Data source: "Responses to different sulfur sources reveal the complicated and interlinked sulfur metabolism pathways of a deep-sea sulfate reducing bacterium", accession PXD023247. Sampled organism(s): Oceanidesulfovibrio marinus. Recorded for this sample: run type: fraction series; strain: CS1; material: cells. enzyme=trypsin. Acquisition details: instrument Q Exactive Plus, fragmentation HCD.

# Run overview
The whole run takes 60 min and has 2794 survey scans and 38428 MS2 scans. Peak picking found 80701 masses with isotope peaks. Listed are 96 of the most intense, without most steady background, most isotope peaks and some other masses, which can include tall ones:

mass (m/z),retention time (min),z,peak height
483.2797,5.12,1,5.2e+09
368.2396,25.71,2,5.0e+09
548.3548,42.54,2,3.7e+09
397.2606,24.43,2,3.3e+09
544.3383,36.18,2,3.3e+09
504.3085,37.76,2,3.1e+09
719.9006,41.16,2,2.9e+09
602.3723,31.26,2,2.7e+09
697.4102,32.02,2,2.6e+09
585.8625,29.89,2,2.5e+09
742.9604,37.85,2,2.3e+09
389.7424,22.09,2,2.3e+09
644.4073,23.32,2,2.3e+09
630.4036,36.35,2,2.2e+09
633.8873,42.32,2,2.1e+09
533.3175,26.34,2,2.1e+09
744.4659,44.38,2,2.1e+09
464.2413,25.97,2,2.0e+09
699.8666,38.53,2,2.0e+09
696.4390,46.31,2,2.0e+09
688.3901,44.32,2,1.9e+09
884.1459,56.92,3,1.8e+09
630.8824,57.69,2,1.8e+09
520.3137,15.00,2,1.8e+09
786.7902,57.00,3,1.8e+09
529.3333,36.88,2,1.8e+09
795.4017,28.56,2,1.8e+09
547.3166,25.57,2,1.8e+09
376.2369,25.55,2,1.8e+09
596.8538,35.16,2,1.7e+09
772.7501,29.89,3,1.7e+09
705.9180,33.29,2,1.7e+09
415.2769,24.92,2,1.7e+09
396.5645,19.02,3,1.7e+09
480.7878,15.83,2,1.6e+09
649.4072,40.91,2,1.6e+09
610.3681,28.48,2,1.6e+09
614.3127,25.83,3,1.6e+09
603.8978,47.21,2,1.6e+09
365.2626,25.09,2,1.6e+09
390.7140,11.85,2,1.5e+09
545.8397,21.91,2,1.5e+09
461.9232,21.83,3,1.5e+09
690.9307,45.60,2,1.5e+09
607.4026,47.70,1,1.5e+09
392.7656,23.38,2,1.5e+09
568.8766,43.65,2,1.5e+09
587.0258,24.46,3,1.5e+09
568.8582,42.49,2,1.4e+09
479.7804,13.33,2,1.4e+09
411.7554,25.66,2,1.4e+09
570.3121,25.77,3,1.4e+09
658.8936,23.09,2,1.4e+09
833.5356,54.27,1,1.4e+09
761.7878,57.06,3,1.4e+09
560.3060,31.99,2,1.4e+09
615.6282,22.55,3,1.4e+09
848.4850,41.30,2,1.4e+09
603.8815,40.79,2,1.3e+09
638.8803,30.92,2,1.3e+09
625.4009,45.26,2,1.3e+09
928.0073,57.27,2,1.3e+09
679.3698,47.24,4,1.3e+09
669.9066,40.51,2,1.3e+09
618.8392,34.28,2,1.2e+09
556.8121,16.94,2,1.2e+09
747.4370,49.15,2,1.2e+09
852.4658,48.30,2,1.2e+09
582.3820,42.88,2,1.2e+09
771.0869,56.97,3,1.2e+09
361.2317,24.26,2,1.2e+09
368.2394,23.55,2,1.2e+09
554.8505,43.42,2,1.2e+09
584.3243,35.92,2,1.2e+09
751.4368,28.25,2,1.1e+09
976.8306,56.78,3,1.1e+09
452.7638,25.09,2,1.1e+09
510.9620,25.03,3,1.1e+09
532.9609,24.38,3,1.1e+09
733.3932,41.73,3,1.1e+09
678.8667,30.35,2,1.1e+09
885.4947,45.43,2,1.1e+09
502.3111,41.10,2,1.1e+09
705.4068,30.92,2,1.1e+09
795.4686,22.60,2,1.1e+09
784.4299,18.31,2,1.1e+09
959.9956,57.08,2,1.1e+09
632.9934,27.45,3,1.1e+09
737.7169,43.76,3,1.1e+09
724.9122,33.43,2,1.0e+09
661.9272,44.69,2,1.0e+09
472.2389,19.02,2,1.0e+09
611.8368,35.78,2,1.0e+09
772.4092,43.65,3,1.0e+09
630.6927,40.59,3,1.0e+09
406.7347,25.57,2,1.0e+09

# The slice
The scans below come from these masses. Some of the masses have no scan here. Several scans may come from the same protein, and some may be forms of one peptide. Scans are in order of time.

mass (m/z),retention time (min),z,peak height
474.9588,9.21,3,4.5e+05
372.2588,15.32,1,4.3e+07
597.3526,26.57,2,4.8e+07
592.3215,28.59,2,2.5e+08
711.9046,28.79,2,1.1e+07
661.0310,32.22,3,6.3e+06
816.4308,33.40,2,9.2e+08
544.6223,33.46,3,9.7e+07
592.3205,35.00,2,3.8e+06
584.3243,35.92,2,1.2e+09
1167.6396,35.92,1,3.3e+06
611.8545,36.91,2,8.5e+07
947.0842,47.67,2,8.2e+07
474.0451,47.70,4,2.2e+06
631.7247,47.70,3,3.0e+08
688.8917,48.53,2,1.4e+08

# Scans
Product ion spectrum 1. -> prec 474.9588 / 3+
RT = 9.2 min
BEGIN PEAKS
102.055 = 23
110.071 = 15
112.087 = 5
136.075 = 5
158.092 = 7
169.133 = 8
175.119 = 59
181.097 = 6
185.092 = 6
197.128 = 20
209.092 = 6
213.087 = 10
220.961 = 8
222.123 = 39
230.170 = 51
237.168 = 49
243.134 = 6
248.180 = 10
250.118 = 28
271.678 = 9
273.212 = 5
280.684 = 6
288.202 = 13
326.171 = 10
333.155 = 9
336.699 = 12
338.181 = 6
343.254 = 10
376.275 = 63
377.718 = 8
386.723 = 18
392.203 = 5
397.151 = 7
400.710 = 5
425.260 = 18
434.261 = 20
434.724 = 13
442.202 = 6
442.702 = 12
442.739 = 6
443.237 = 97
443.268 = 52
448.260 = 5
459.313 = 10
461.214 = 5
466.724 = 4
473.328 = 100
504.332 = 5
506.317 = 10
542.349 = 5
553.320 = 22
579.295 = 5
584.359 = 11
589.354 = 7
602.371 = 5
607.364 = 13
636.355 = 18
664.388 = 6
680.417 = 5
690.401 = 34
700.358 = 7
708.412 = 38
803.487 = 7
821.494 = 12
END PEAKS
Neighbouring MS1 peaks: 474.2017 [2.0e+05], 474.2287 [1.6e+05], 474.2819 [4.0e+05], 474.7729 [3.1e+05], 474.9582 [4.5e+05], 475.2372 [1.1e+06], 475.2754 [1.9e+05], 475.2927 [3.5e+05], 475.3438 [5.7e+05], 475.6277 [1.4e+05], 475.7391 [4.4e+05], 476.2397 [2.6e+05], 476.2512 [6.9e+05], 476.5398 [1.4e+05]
Interpretation: [TMT6plex]-LYTTLEPK[TMT6plex]
How sure: near certain, 99%
Not ruled out: none found
From: Molybdate ABC transporter substrate-binding protein (modA, A0A6P1ZHP4)
Matched peaks: 102.055: imm(E), 136.075: imm(Y), 230.170: intact tag, 237.168: y(2)++, 343.254: b(1), 376.275: y(1), 473.328: y(2), 506.317: b(2), 584.359: y(3)-H2O, 589.354: b(3)-H2O, 602.371: y(3), 607.364: b(3), 680.417: a(4), 690.401: b(4)-H2O, 708.412: b(4), 803.487: b(5)-H2O, 821.494: b(5)

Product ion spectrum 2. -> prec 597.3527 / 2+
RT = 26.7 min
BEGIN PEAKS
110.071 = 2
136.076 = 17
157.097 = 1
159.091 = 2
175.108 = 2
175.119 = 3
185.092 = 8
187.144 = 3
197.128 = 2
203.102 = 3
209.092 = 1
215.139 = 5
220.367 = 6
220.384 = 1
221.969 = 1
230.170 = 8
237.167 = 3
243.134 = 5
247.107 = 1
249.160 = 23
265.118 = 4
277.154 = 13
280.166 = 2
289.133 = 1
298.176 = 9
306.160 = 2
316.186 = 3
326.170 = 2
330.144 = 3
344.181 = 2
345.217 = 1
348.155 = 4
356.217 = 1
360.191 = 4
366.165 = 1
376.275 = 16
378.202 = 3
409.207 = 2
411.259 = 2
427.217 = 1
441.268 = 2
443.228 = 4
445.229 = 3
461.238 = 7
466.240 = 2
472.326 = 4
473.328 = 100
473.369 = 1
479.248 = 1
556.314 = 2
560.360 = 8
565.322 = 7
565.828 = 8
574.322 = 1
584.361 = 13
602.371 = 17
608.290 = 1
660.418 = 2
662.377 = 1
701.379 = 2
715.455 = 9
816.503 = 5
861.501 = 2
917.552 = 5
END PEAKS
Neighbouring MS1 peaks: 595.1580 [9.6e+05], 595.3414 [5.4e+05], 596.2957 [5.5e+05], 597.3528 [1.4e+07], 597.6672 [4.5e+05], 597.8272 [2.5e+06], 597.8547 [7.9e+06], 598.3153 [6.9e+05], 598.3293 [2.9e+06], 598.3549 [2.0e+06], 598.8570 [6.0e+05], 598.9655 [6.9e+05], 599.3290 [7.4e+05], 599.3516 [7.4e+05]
Relative to scan 1, the neutral mass is about 229.16 Da lighter. The peaks in common include scan 1's y(1), y(2) and y(3). Shifted by that mass: that scan's b(2) to 277.154, b(3) to 378.202, b(4) to 479.248.
Interpretation: LYTTLEPK[TMT6plex]
How sure: near certain, 99%
Not ruled out: none found
From: Molybdate ABC transporter substrate-binding protein (modA, A0A6P1ZHP4)
Matched peaks: 136.076: imm(Y), 175.108: TT-CO internal, 185.092: TT-H2O internal, 187.144: TL-CO internal, 197.128: TL-H2O internal, 203.102: TT internal, 215.139: TL internal, 230.170: intact tag, 243.134: LE internal, 247.107: YT-H2O internal, 249.160: a(2), 265.118: YT internal, 277.154: b(2), 298.176: TTL-H2O internal, 316.186: TTL internal, 326.170: TLE-H2O internal, 344.181: TLE internal, 348.155: YTT-H2O internal, 360.191: b(3)-H2O, 366.165: YTT internal, 376.275: y(1), 378.202: b(3), 445.229: TTLE internal, 461.238: b(4)-H2O, 473.328: y(2), 479.248: b(4), 574.322: b(5)-H2O, 584.361: y(3)-H2O, 602.371: y(3), 715.455: y(4), 816.503: y(5), 917.552: y(6)

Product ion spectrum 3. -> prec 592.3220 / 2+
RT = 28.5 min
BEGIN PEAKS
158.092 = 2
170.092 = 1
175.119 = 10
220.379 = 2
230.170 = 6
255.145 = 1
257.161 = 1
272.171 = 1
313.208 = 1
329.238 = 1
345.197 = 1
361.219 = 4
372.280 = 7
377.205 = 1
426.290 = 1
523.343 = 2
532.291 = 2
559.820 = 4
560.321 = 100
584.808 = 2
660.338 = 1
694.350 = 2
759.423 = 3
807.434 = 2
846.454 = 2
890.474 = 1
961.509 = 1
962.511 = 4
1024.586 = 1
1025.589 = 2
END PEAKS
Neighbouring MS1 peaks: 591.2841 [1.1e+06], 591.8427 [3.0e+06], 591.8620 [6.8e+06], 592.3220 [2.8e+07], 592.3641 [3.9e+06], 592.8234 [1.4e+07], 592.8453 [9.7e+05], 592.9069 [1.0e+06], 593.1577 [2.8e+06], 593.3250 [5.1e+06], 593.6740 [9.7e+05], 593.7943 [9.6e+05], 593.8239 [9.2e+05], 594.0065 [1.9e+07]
Interpretation: [TMT6plex]-M[Oxidation]IFGESVR
How sure: very likely, 90%
Not ruled out: none found
From: Molybdate ABC transporter substrate-binding protein (modA, A0A6P1ZHP4)
Matched peaks: 158.092: y(1)-NH3, 175.119: y(1), 230.170: intact tag, 257.161: y(2)-NH3, 361.219: y(3), 377.205: b(1), 426.290: b(2)-CH4SO, 560.321: p-CH4SO++, 694.350: y(6), 759.423: b(5)-CH4SO, 807.434: y(7), 846.454: b(6)-CH4SO

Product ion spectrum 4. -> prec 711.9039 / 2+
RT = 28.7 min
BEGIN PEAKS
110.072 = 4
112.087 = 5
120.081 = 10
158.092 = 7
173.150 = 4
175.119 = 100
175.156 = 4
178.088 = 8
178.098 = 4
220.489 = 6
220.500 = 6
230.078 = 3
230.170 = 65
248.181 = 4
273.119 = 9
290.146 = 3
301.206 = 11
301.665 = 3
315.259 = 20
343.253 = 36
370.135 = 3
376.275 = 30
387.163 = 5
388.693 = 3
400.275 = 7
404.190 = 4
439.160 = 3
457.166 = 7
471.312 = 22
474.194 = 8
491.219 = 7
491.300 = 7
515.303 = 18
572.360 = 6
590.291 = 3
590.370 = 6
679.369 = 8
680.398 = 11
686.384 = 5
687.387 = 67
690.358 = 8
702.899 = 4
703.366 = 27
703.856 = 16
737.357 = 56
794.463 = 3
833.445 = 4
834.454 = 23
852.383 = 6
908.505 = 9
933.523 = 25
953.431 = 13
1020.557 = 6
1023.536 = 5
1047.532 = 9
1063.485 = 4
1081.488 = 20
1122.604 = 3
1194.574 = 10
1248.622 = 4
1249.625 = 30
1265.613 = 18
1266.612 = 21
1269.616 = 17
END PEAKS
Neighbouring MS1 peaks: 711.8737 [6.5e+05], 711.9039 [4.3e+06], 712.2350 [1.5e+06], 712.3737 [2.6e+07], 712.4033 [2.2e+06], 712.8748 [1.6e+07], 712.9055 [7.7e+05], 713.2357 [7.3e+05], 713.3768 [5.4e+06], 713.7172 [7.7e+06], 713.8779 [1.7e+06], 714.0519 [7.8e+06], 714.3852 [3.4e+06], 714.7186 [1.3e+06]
Interpretation: [TMT6plex]-AVDNGFVDK[TMT6plex]
How sure: very likely, 90%
Not ruled out: none found
From: Molybdate ABC transporter substrate-binding protein (modA, A0A6P1ZHP4)
Matched peaks: 120.081: imm(F), 230.170: intact tag, 301.206: b(1), 376.275: y(1), 400.275: b(2), 491.300: y(2), 515.303: b(3), 572.360: y(3)-H2O, 590.370: y(3), 702.899: p-H2O++, 794.463: y(5), 833.445: b(6), 908.505: y(6), 1023.536: y(7), 1047.532: b(8), 1122.604: y(8)
Probably mixed in: [TMT6plex]-LQTDFVSNDR, charge 2, m/z 712.37; its peaks: 175.119: y(1), 290.146: y(2), 404.190: y(3), 471.312: b(2), 491.219: y(4), 590.291: y(5), 687.387: b(4), 737.357: y(6), 834.454: b(5), 852.383: y(7), 933.523: b(6), 953.431: y(8), 1020.557: b(7), 1081.488: y(9), 1249.625: b(9)

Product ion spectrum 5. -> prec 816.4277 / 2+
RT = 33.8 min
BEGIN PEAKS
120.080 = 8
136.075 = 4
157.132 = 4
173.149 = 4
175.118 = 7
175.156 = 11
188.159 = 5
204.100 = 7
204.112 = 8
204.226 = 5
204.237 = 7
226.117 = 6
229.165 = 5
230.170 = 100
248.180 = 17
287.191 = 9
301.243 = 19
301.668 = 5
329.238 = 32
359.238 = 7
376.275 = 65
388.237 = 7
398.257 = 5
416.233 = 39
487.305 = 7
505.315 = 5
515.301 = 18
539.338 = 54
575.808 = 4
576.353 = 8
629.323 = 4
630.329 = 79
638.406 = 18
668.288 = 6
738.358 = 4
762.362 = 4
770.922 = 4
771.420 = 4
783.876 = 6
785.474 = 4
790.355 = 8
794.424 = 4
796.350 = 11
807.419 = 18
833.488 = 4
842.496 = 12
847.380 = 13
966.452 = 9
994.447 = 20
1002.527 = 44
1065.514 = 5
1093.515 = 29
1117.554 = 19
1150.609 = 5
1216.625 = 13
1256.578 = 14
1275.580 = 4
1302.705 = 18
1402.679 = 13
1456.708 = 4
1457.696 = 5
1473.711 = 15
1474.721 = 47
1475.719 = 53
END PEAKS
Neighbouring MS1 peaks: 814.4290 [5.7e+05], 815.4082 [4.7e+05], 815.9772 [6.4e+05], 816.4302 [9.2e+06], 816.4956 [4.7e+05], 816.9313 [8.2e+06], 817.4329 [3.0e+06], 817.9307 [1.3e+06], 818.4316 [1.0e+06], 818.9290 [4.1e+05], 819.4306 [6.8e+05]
Interpretation: [TMT6plex]-GEVDC[Carbamidomethyl]GFVYK[TMT6plex]
How sure: near certain, 99%
Not ruled out: none found
From: Molybdate ABC transporter substrate-binding protein (modA, A0A6P1ZHP4)
Matched peaks: 120.080: imm(F), 136.075: imm(Y), 230.170: intact tag, 287.191: b(1), 376.275: y(1), 388.237: a(2), 416.233: b(2), 487.305: a(3), 515.301: b(3), 539.338: y(2), 630.329: b(4), 638.406: y(3), 762.362: a(5), 785.474: y(4), 790.355: b(5), 807.419: p-H2O++, 842.496: y(5), 847.380: b(6), 966.452: a(7), 994.447: b(7), 1002.527: y(6), 1065.514: a(8), 1093.515: b(8), 1117.554: y(7), 1216.625: y(8), 1256.578: b(9)

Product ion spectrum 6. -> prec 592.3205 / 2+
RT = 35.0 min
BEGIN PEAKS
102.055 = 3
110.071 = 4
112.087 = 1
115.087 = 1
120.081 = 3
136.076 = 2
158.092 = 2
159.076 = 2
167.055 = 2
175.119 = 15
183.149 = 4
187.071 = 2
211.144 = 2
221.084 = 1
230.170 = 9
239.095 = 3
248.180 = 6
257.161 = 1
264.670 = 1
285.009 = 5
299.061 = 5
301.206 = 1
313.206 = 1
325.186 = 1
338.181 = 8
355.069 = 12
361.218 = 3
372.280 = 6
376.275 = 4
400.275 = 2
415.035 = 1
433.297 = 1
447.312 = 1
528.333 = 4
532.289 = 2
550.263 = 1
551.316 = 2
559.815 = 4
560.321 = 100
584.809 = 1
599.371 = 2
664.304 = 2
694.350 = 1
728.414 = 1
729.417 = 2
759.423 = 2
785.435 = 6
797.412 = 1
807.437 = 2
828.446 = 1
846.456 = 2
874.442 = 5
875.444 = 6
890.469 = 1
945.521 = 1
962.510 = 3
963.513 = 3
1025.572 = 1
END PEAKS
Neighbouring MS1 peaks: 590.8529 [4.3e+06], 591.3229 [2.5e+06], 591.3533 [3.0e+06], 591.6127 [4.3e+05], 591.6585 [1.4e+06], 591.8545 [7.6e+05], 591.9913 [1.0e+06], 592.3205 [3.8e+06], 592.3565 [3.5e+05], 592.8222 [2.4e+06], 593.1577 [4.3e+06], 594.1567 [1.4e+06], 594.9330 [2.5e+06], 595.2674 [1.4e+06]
Same precursor as scan 3, but 7 min later. The peaks in common include scan 3's y(1), y(3), y(6) and y(7).
Interpretation: [TMT6plex]-M[Oxidation]IFGESVR
How sure: very likely, 90%
Not ruled out: none found
From: Molybdate ABC transporter substrate-binding protein (modA, A0A6P1ZHP4)
Matched peaks: 102.055: imm(E), 112.087: imm(R-NH3), 120.081: imm(F), 158.092: y(1)-NH3, 175.119: y(1), 230.170: intact tag, 257.161: y(2)-NH3, 361.218: y(3), 560.321: p-CH4SO++, 694.350: y(6), 759.423: b(5)-CH4SO, 807.437: y(7), 846.456: b(6)-CH4SO, 945.521: b(7)-CH4SO

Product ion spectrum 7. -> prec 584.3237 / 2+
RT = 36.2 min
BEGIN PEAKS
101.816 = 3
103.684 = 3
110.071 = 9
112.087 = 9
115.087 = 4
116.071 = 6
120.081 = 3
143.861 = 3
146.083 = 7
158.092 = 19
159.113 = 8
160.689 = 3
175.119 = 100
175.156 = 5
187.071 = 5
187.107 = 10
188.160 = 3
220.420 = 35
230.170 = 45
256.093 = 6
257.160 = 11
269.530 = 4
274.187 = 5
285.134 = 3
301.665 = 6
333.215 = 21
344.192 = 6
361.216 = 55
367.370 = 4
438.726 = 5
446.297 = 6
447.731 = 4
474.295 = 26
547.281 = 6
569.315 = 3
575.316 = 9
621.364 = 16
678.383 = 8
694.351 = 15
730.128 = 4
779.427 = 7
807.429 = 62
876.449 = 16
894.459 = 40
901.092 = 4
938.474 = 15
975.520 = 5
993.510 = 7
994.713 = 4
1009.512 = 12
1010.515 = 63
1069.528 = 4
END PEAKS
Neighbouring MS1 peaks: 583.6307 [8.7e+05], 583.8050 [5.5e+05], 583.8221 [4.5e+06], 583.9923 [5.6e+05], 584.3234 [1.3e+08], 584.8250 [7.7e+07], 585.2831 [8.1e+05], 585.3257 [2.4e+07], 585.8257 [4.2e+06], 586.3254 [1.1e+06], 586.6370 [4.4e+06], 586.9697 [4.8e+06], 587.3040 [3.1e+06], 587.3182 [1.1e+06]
Interpretation: [TMT6plex]-MIFGESVR
How sure: near certain, 99%
Not ruled out: none found
From: Molybdate ABC transporter substrate-binding protein (modA, A0A6P1ZHP4)
Matched peaks: 112.087: imm(R-NH3), 120.081: imm(F), 158.092: y(1)-NH3, 159.113: SV-CO internal, 175.119: y(1), 187.071: GE internal, 187.107: SV internal, 230.170: intact tag, 257.160: y(2)-NH3, 274.187: y(2), 333.215: a(1), 344.192: y(3)-NH3, 446.297: a(2), 474.295: b(2), 547.281: y(5), 575.316: p-H2O++, 621.364: b(3), 678.383: b(4), 694.351: y(6), 779.427: a(5), 807.429: b(5), 876.449: b(6)-H2O, 894.459: b(6), 975.520: b(7)-H2O

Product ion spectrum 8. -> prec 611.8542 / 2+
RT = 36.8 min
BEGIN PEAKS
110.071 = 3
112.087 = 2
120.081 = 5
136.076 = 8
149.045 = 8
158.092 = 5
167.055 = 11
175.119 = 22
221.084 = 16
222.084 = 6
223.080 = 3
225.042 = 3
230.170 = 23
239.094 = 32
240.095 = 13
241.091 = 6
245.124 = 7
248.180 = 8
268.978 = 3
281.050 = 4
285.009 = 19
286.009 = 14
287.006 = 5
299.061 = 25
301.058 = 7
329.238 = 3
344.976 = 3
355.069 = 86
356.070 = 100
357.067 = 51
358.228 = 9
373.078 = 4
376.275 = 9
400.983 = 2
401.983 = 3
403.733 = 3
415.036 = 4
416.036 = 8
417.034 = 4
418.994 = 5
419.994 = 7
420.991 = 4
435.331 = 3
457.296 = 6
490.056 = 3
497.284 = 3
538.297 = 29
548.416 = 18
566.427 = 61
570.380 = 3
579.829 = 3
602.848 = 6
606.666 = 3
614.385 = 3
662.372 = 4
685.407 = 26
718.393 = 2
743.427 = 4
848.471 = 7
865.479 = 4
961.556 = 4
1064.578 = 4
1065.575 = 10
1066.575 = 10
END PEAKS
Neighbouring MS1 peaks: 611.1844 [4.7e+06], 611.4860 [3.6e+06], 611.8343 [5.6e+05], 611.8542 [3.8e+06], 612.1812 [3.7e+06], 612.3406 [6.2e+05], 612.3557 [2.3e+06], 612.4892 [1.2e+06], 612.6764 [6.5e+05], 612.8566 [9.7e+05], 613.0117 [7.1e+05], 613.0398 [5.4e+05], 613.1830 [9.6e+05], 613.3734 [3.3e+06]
Interpretation: [TMT6plex]-QVLDYLSR
How sure: near certain, 99%
Not ruled out: none found
From: Molybdate ABC transporter substrate-binding protein (modA, A0A6P1ZHP4)
Matched peaks: 112.087: imm(R-NH3), 136.076: imm(Y), 158.092: y(1)-NH3, 175.119: y(1), 230.170: intact tag, 245.124: y(2)-NH3, 358.228: b(1), 457.296: b(2), 538.297: y(4), 570.380: b(3), 602.848: p-H2O++, 685.407: b(4), 848.471: b(5), 865.479: y(7), 961.556: b(6)

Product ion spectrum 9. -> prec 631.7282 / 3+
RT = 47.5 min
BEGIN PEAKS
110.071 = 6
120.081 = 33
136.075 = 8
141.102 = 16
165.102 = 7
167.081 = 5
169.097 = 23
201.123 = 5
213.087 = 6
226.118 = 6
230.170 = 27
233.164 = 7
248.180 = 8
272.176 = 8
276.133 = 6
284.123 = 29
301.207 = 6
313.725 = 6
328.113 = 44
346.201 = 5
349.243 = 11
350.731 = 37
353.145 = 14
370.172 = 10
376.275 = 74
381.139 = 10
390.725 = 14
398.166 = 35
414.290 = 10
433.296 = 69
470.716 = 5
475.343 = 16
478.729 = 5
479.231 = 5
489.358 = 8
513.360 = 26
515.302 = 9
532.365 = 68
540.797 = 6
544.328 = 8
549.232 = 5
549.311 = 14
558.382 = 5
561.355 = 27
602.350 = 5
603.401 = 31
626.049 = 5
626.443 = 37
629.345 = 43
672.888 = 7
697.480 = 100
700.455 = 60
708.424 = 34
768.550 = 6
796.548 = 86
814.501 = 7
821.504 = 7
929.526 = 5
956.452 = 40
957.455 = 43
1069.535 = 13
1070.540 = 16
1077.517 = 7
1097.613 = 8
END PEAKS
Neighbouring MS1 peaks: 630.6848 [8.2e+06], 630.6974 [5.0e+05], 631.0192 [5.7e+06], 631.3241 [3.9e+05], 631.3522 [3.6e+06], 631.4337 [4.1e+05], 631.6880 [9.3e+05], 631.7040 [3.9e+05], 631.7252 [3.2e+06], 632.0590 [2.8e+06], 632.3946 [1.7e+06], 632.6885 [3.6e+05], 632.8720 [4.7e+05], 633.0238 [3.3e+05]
Interpretation: [TMT6plex]-ALVLAVPADNPAGVK[TMT6plex]
How sure: very likely, 90%
Not ruled out: none found
From: Molybdate ABC transporter substrate-binding protein (modA, A0A6P1ZHP4)
Matched peaks: 141.102: PA-CO internal, 169.097: PA internal, 226.118: PAG internal, 230.170: intact tag, 284.123: PAD internal, 301.207: b(1), 350.731: y(5)++, 376.275: y(1), 398.166: PADN internal, 414.290: b(2), 475.343: y(2), 513.360: b(3), 532.365: y(3), 540.797: y(9)-NH3++, 549.311: y(9)++, 603.401: y(4), 626.049: p-NH3+++, 626.443: b(4), 697.480: b(5), 700.455: y(5), 768.550: a(6), 796.548: b(6), 814.501: y(6), 929.526: y(7), 1097.613: y(9)

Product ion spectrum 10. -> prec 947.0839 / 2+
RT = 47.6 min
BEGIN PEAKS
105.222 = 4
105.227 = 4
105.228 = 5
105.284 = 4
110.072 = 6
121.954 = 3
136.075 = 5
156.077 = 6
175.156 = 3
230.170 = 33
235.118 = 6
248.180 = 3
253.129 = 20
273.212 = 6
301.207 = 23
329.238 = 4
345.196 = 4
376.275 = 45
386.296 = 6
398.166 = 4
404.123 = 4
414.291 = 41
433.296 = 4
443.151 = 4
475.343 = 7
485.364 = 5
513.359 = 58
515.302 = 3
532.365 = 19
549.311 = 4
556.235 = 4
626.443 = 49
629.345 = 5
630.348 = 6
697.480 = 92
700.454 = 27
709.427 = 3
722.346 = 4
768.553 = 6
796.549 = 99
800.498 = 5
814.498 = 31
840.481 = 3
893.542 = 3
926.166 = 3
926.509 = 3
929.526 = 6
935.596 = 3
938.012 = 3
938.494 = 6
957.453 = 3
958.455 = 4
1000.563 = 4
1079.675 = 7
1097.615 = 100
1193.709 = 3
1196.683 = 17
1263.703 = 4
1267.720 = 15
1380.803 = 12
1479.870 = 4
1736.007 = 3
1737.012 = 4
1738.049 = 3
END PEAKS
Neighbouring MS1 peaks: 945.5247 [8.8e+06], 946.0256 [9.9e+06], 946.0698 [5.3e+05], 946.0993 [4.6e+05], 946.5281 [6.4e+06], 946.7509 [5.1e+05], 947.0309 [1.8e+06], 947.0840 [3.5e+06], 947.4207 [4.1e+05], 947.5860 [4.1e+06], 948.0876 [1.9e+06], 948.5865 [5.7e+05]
Same neutral mass as scan 9, at another charge and at about the same time. Shared peaks include that scan's y(1), y(2), y(3), y(5), y(6), y(7), y(9) and y(9)++.
Interpretation: [TMT6plex]-ALVLAVPADNPAGVK[TMT6plex]
How sure: near certain, 99%
Not ruled out: none found
From: Molybdate ABC transporter substrate-binding protein (modA, A0A6P1ZHP4)
Matched peaks: 230.170: intact tag, 273.212: a(1), 301.207: b(1), 376.275: y(1), 386.296: a(2), 398.166: PADN internal, 414.291: b(2), 475.343: y(2), 485.364: a(3), 513.359: b(3), 532.365: y(3), 549.311: y(9)++, 626.443: b(4), 697.480: b(5), 700.454: y(5), 768.553: a(6), 796.549: b(6), 814.498: y(6), 929.526: y(7), 1000.563: y(8), 1079.675: b(9), 1097.615: y(9), 1193.709: b(10), 1196.683: y(10), 1267.720: y(11), 1380.803: y(12), 1479.870: y(13)

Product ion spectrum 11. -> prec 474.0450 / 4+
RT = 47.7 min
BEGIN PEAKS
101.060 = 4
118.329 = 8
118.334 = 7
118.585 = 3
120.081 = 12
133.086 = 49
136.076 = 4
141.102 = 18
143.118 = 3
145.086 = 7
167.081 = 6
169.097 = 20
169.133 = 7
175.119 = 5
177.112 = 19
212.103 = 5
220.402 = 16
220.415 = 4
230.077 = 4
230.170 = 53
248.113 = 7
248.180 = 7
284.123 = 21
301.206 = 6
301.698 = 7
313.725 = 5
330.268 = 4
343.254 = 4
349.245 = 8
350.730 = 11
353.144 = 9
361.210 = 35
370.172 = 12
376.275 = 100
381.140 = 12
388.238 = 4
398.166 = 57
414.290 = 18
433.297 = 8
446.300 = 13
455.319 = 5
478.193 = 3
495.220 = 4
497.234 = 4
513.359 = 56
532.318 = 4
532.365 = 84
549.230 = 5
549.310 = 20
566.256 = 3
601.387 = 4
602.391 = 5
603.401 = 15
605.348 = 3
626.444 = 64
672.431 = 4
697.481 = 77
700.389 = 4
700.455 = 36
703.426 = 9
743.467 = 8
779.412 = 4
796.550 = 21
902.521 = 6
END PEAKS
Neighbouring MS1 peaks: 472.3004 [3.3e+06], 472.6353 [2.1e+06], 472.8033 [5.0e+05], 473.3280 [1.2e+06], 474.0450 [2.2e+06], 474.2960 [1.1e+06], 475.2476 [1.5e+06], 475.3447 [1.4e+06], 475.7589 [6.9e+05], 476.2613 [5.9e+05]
The same neutral mass as scan 10, at another charge and at about the same time. Shared peaks include that scan's b(3), b(4), b(5), b(6), y(1), y(3), y(5) and y(9)++.
Interpretation: [TMT6plex]-ALVLAVPADNPAGVK[TMT6plex]
How sure: near certain, 99%
Not ruled out: none found
From: Molybdate ABC transporter substrate-binding protein (modA, A0A6P1ZHP4)
Matched peaks: 141.102: PA-CO internal, 169.097: PA internal, 212.103: NP internal, 230.077: DN internal, 230.170: intact tag, 284.123: PAD internal, 301.206: b(1), 350.730: y(5)++, 376.275: y(1), 398.166: PADN internal, 414.290: b(2), 495.220: PADNP internal, 513.359: b(3), 532.365: y(3), 549.310: y(9)++, 566.256: PADNPA internal, 603.401: y(4), 626.444: b(4), 697.481: b(5), 700.455: y(5), 796.550: b(6)

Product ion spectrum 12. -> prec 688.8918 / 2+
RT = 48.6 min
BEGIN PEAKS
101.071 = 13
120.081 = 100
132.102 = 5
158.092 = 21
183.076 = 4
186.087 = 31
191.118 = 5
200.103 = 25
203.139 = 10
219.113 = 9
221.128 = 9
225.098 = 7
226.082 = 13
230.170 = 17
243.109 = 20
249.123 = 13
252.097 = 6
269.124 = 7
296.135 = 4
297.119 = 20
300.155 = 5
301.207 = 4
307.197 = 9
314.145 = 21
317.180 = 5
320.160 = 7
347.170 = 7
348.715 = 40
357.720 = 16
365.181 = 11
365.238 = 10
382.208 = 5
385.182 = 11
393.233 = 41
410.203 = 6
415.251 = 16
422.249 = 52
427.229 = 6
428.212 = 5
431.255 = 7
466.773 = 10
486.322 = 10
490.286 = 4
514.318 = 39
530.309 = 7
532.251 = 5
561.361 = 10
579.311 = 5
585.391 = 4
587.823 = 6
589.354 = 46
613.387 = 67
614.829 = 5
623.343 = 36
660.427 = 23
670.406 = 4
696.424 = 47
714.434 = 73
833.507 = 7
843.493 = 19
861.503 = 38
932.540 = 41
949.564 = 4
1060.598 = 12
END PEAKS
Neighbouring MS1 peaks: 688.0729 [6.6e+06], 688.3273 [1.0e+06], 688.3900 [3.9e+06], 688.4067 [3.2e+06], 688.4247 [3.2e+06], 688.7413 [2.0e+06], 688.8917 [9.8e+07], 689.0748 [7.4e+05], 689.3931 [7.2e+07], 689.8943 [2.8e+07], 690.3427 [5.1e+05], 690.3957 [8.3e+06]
Interpretation: [TMT6plex]-ANVVTFAQNAL
How sure: near certain, 99%
Not ruled out: none found
From: Molybdate ABC transporter substrate-binding protein (modA, A0A6P1ZHP4)
Matched peaks: 101.071: imm(Q), 120.081: imm(F), 132.102: y(1), 158.092: NA-CO internal, 186.087: NA internal, 191.118: FA-CO internal, 200.103: AQ internal, 203.139: y(2), 219.113: FA internal, 221.128: TF-CO internal, 230.170: intact tag, 243.109: QN internal, 249.123: TF internal, 300.155: y(3)-NH3, 301.207: b(1), 314.145: AQN internal, 317.180: y(3), 320.160: TFA internal, 347.170: FAQ internal, 385.182: AQNA internal, 415.251: b(2), 427.229: y(4)-H2O, 428.212: y(4)-NH3, 486.322: a(3), 514.318: b(3), 585.391: a(4), 613.387: b(4), 696.424: b(5)-H2O, 714.434: b(5), 833.507: a(6), 843.493: b(6)-H2O, 861.503: b(6), 932.540: b(7), 1060.598: b(8)

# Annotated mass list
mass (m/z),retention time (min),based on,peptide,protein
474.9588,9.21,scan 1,[TMT6plex]-LYTTLEPK[TMT6plex],modA
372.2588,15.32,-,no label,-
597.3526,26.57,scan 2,LYTTLEPK[TMT6plex],modA
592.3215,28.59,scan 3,[TMT6plex]-M[Oxidation]IFGESVR,modA
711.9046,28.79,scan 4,[TMT6plex]-AVDNGFVDK[TMT6plex],modA
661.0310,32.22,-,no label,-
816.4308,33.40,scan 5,[TMT6plex]-GEVDC[Carbamidomethyl]GFVYK[TMT6plex],modA
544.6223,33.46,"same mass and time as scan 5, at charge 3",[TMT6plex]-GEVDC[Carbamidomethyl]GFVYK[TMT6plex],modA
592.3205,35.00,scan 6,[TMT6plex]-M[Oxidation]IFGESVR,modA
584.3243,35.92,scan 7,[TMT6plex]-MIFGESVR,modA
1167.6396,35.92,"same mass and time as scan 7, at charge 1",[TMT6plex]-MIFGESVR,modA
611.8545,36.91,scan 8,[TMT6plex]-QVLDYLSR,modA
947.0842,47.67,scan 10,[TMT6plex]-ALVLAVPADNPAGVK[TMT6plex],modA
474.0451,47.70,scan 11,[TMT6plex]-ALVLAVPADNPAGVK[TMT6plex],modA
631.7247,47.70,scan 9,[TMT6plex]-ALVLAVPADNPAGVK[TMT6plex],modA
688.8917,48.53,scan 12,[TMT6plex]-ANVVTFAQNAL,modA

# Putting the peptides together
- Scans 1, 2, 3, 4, 5, 6, 7, 8, 9, 10, 11 and 12: 7 peptides of Molybdate ABC transporter substrate-binding protein (modA, A0A6P1ZHP4). These scans cover residues 91-123 and 159-192 of its 254 residues.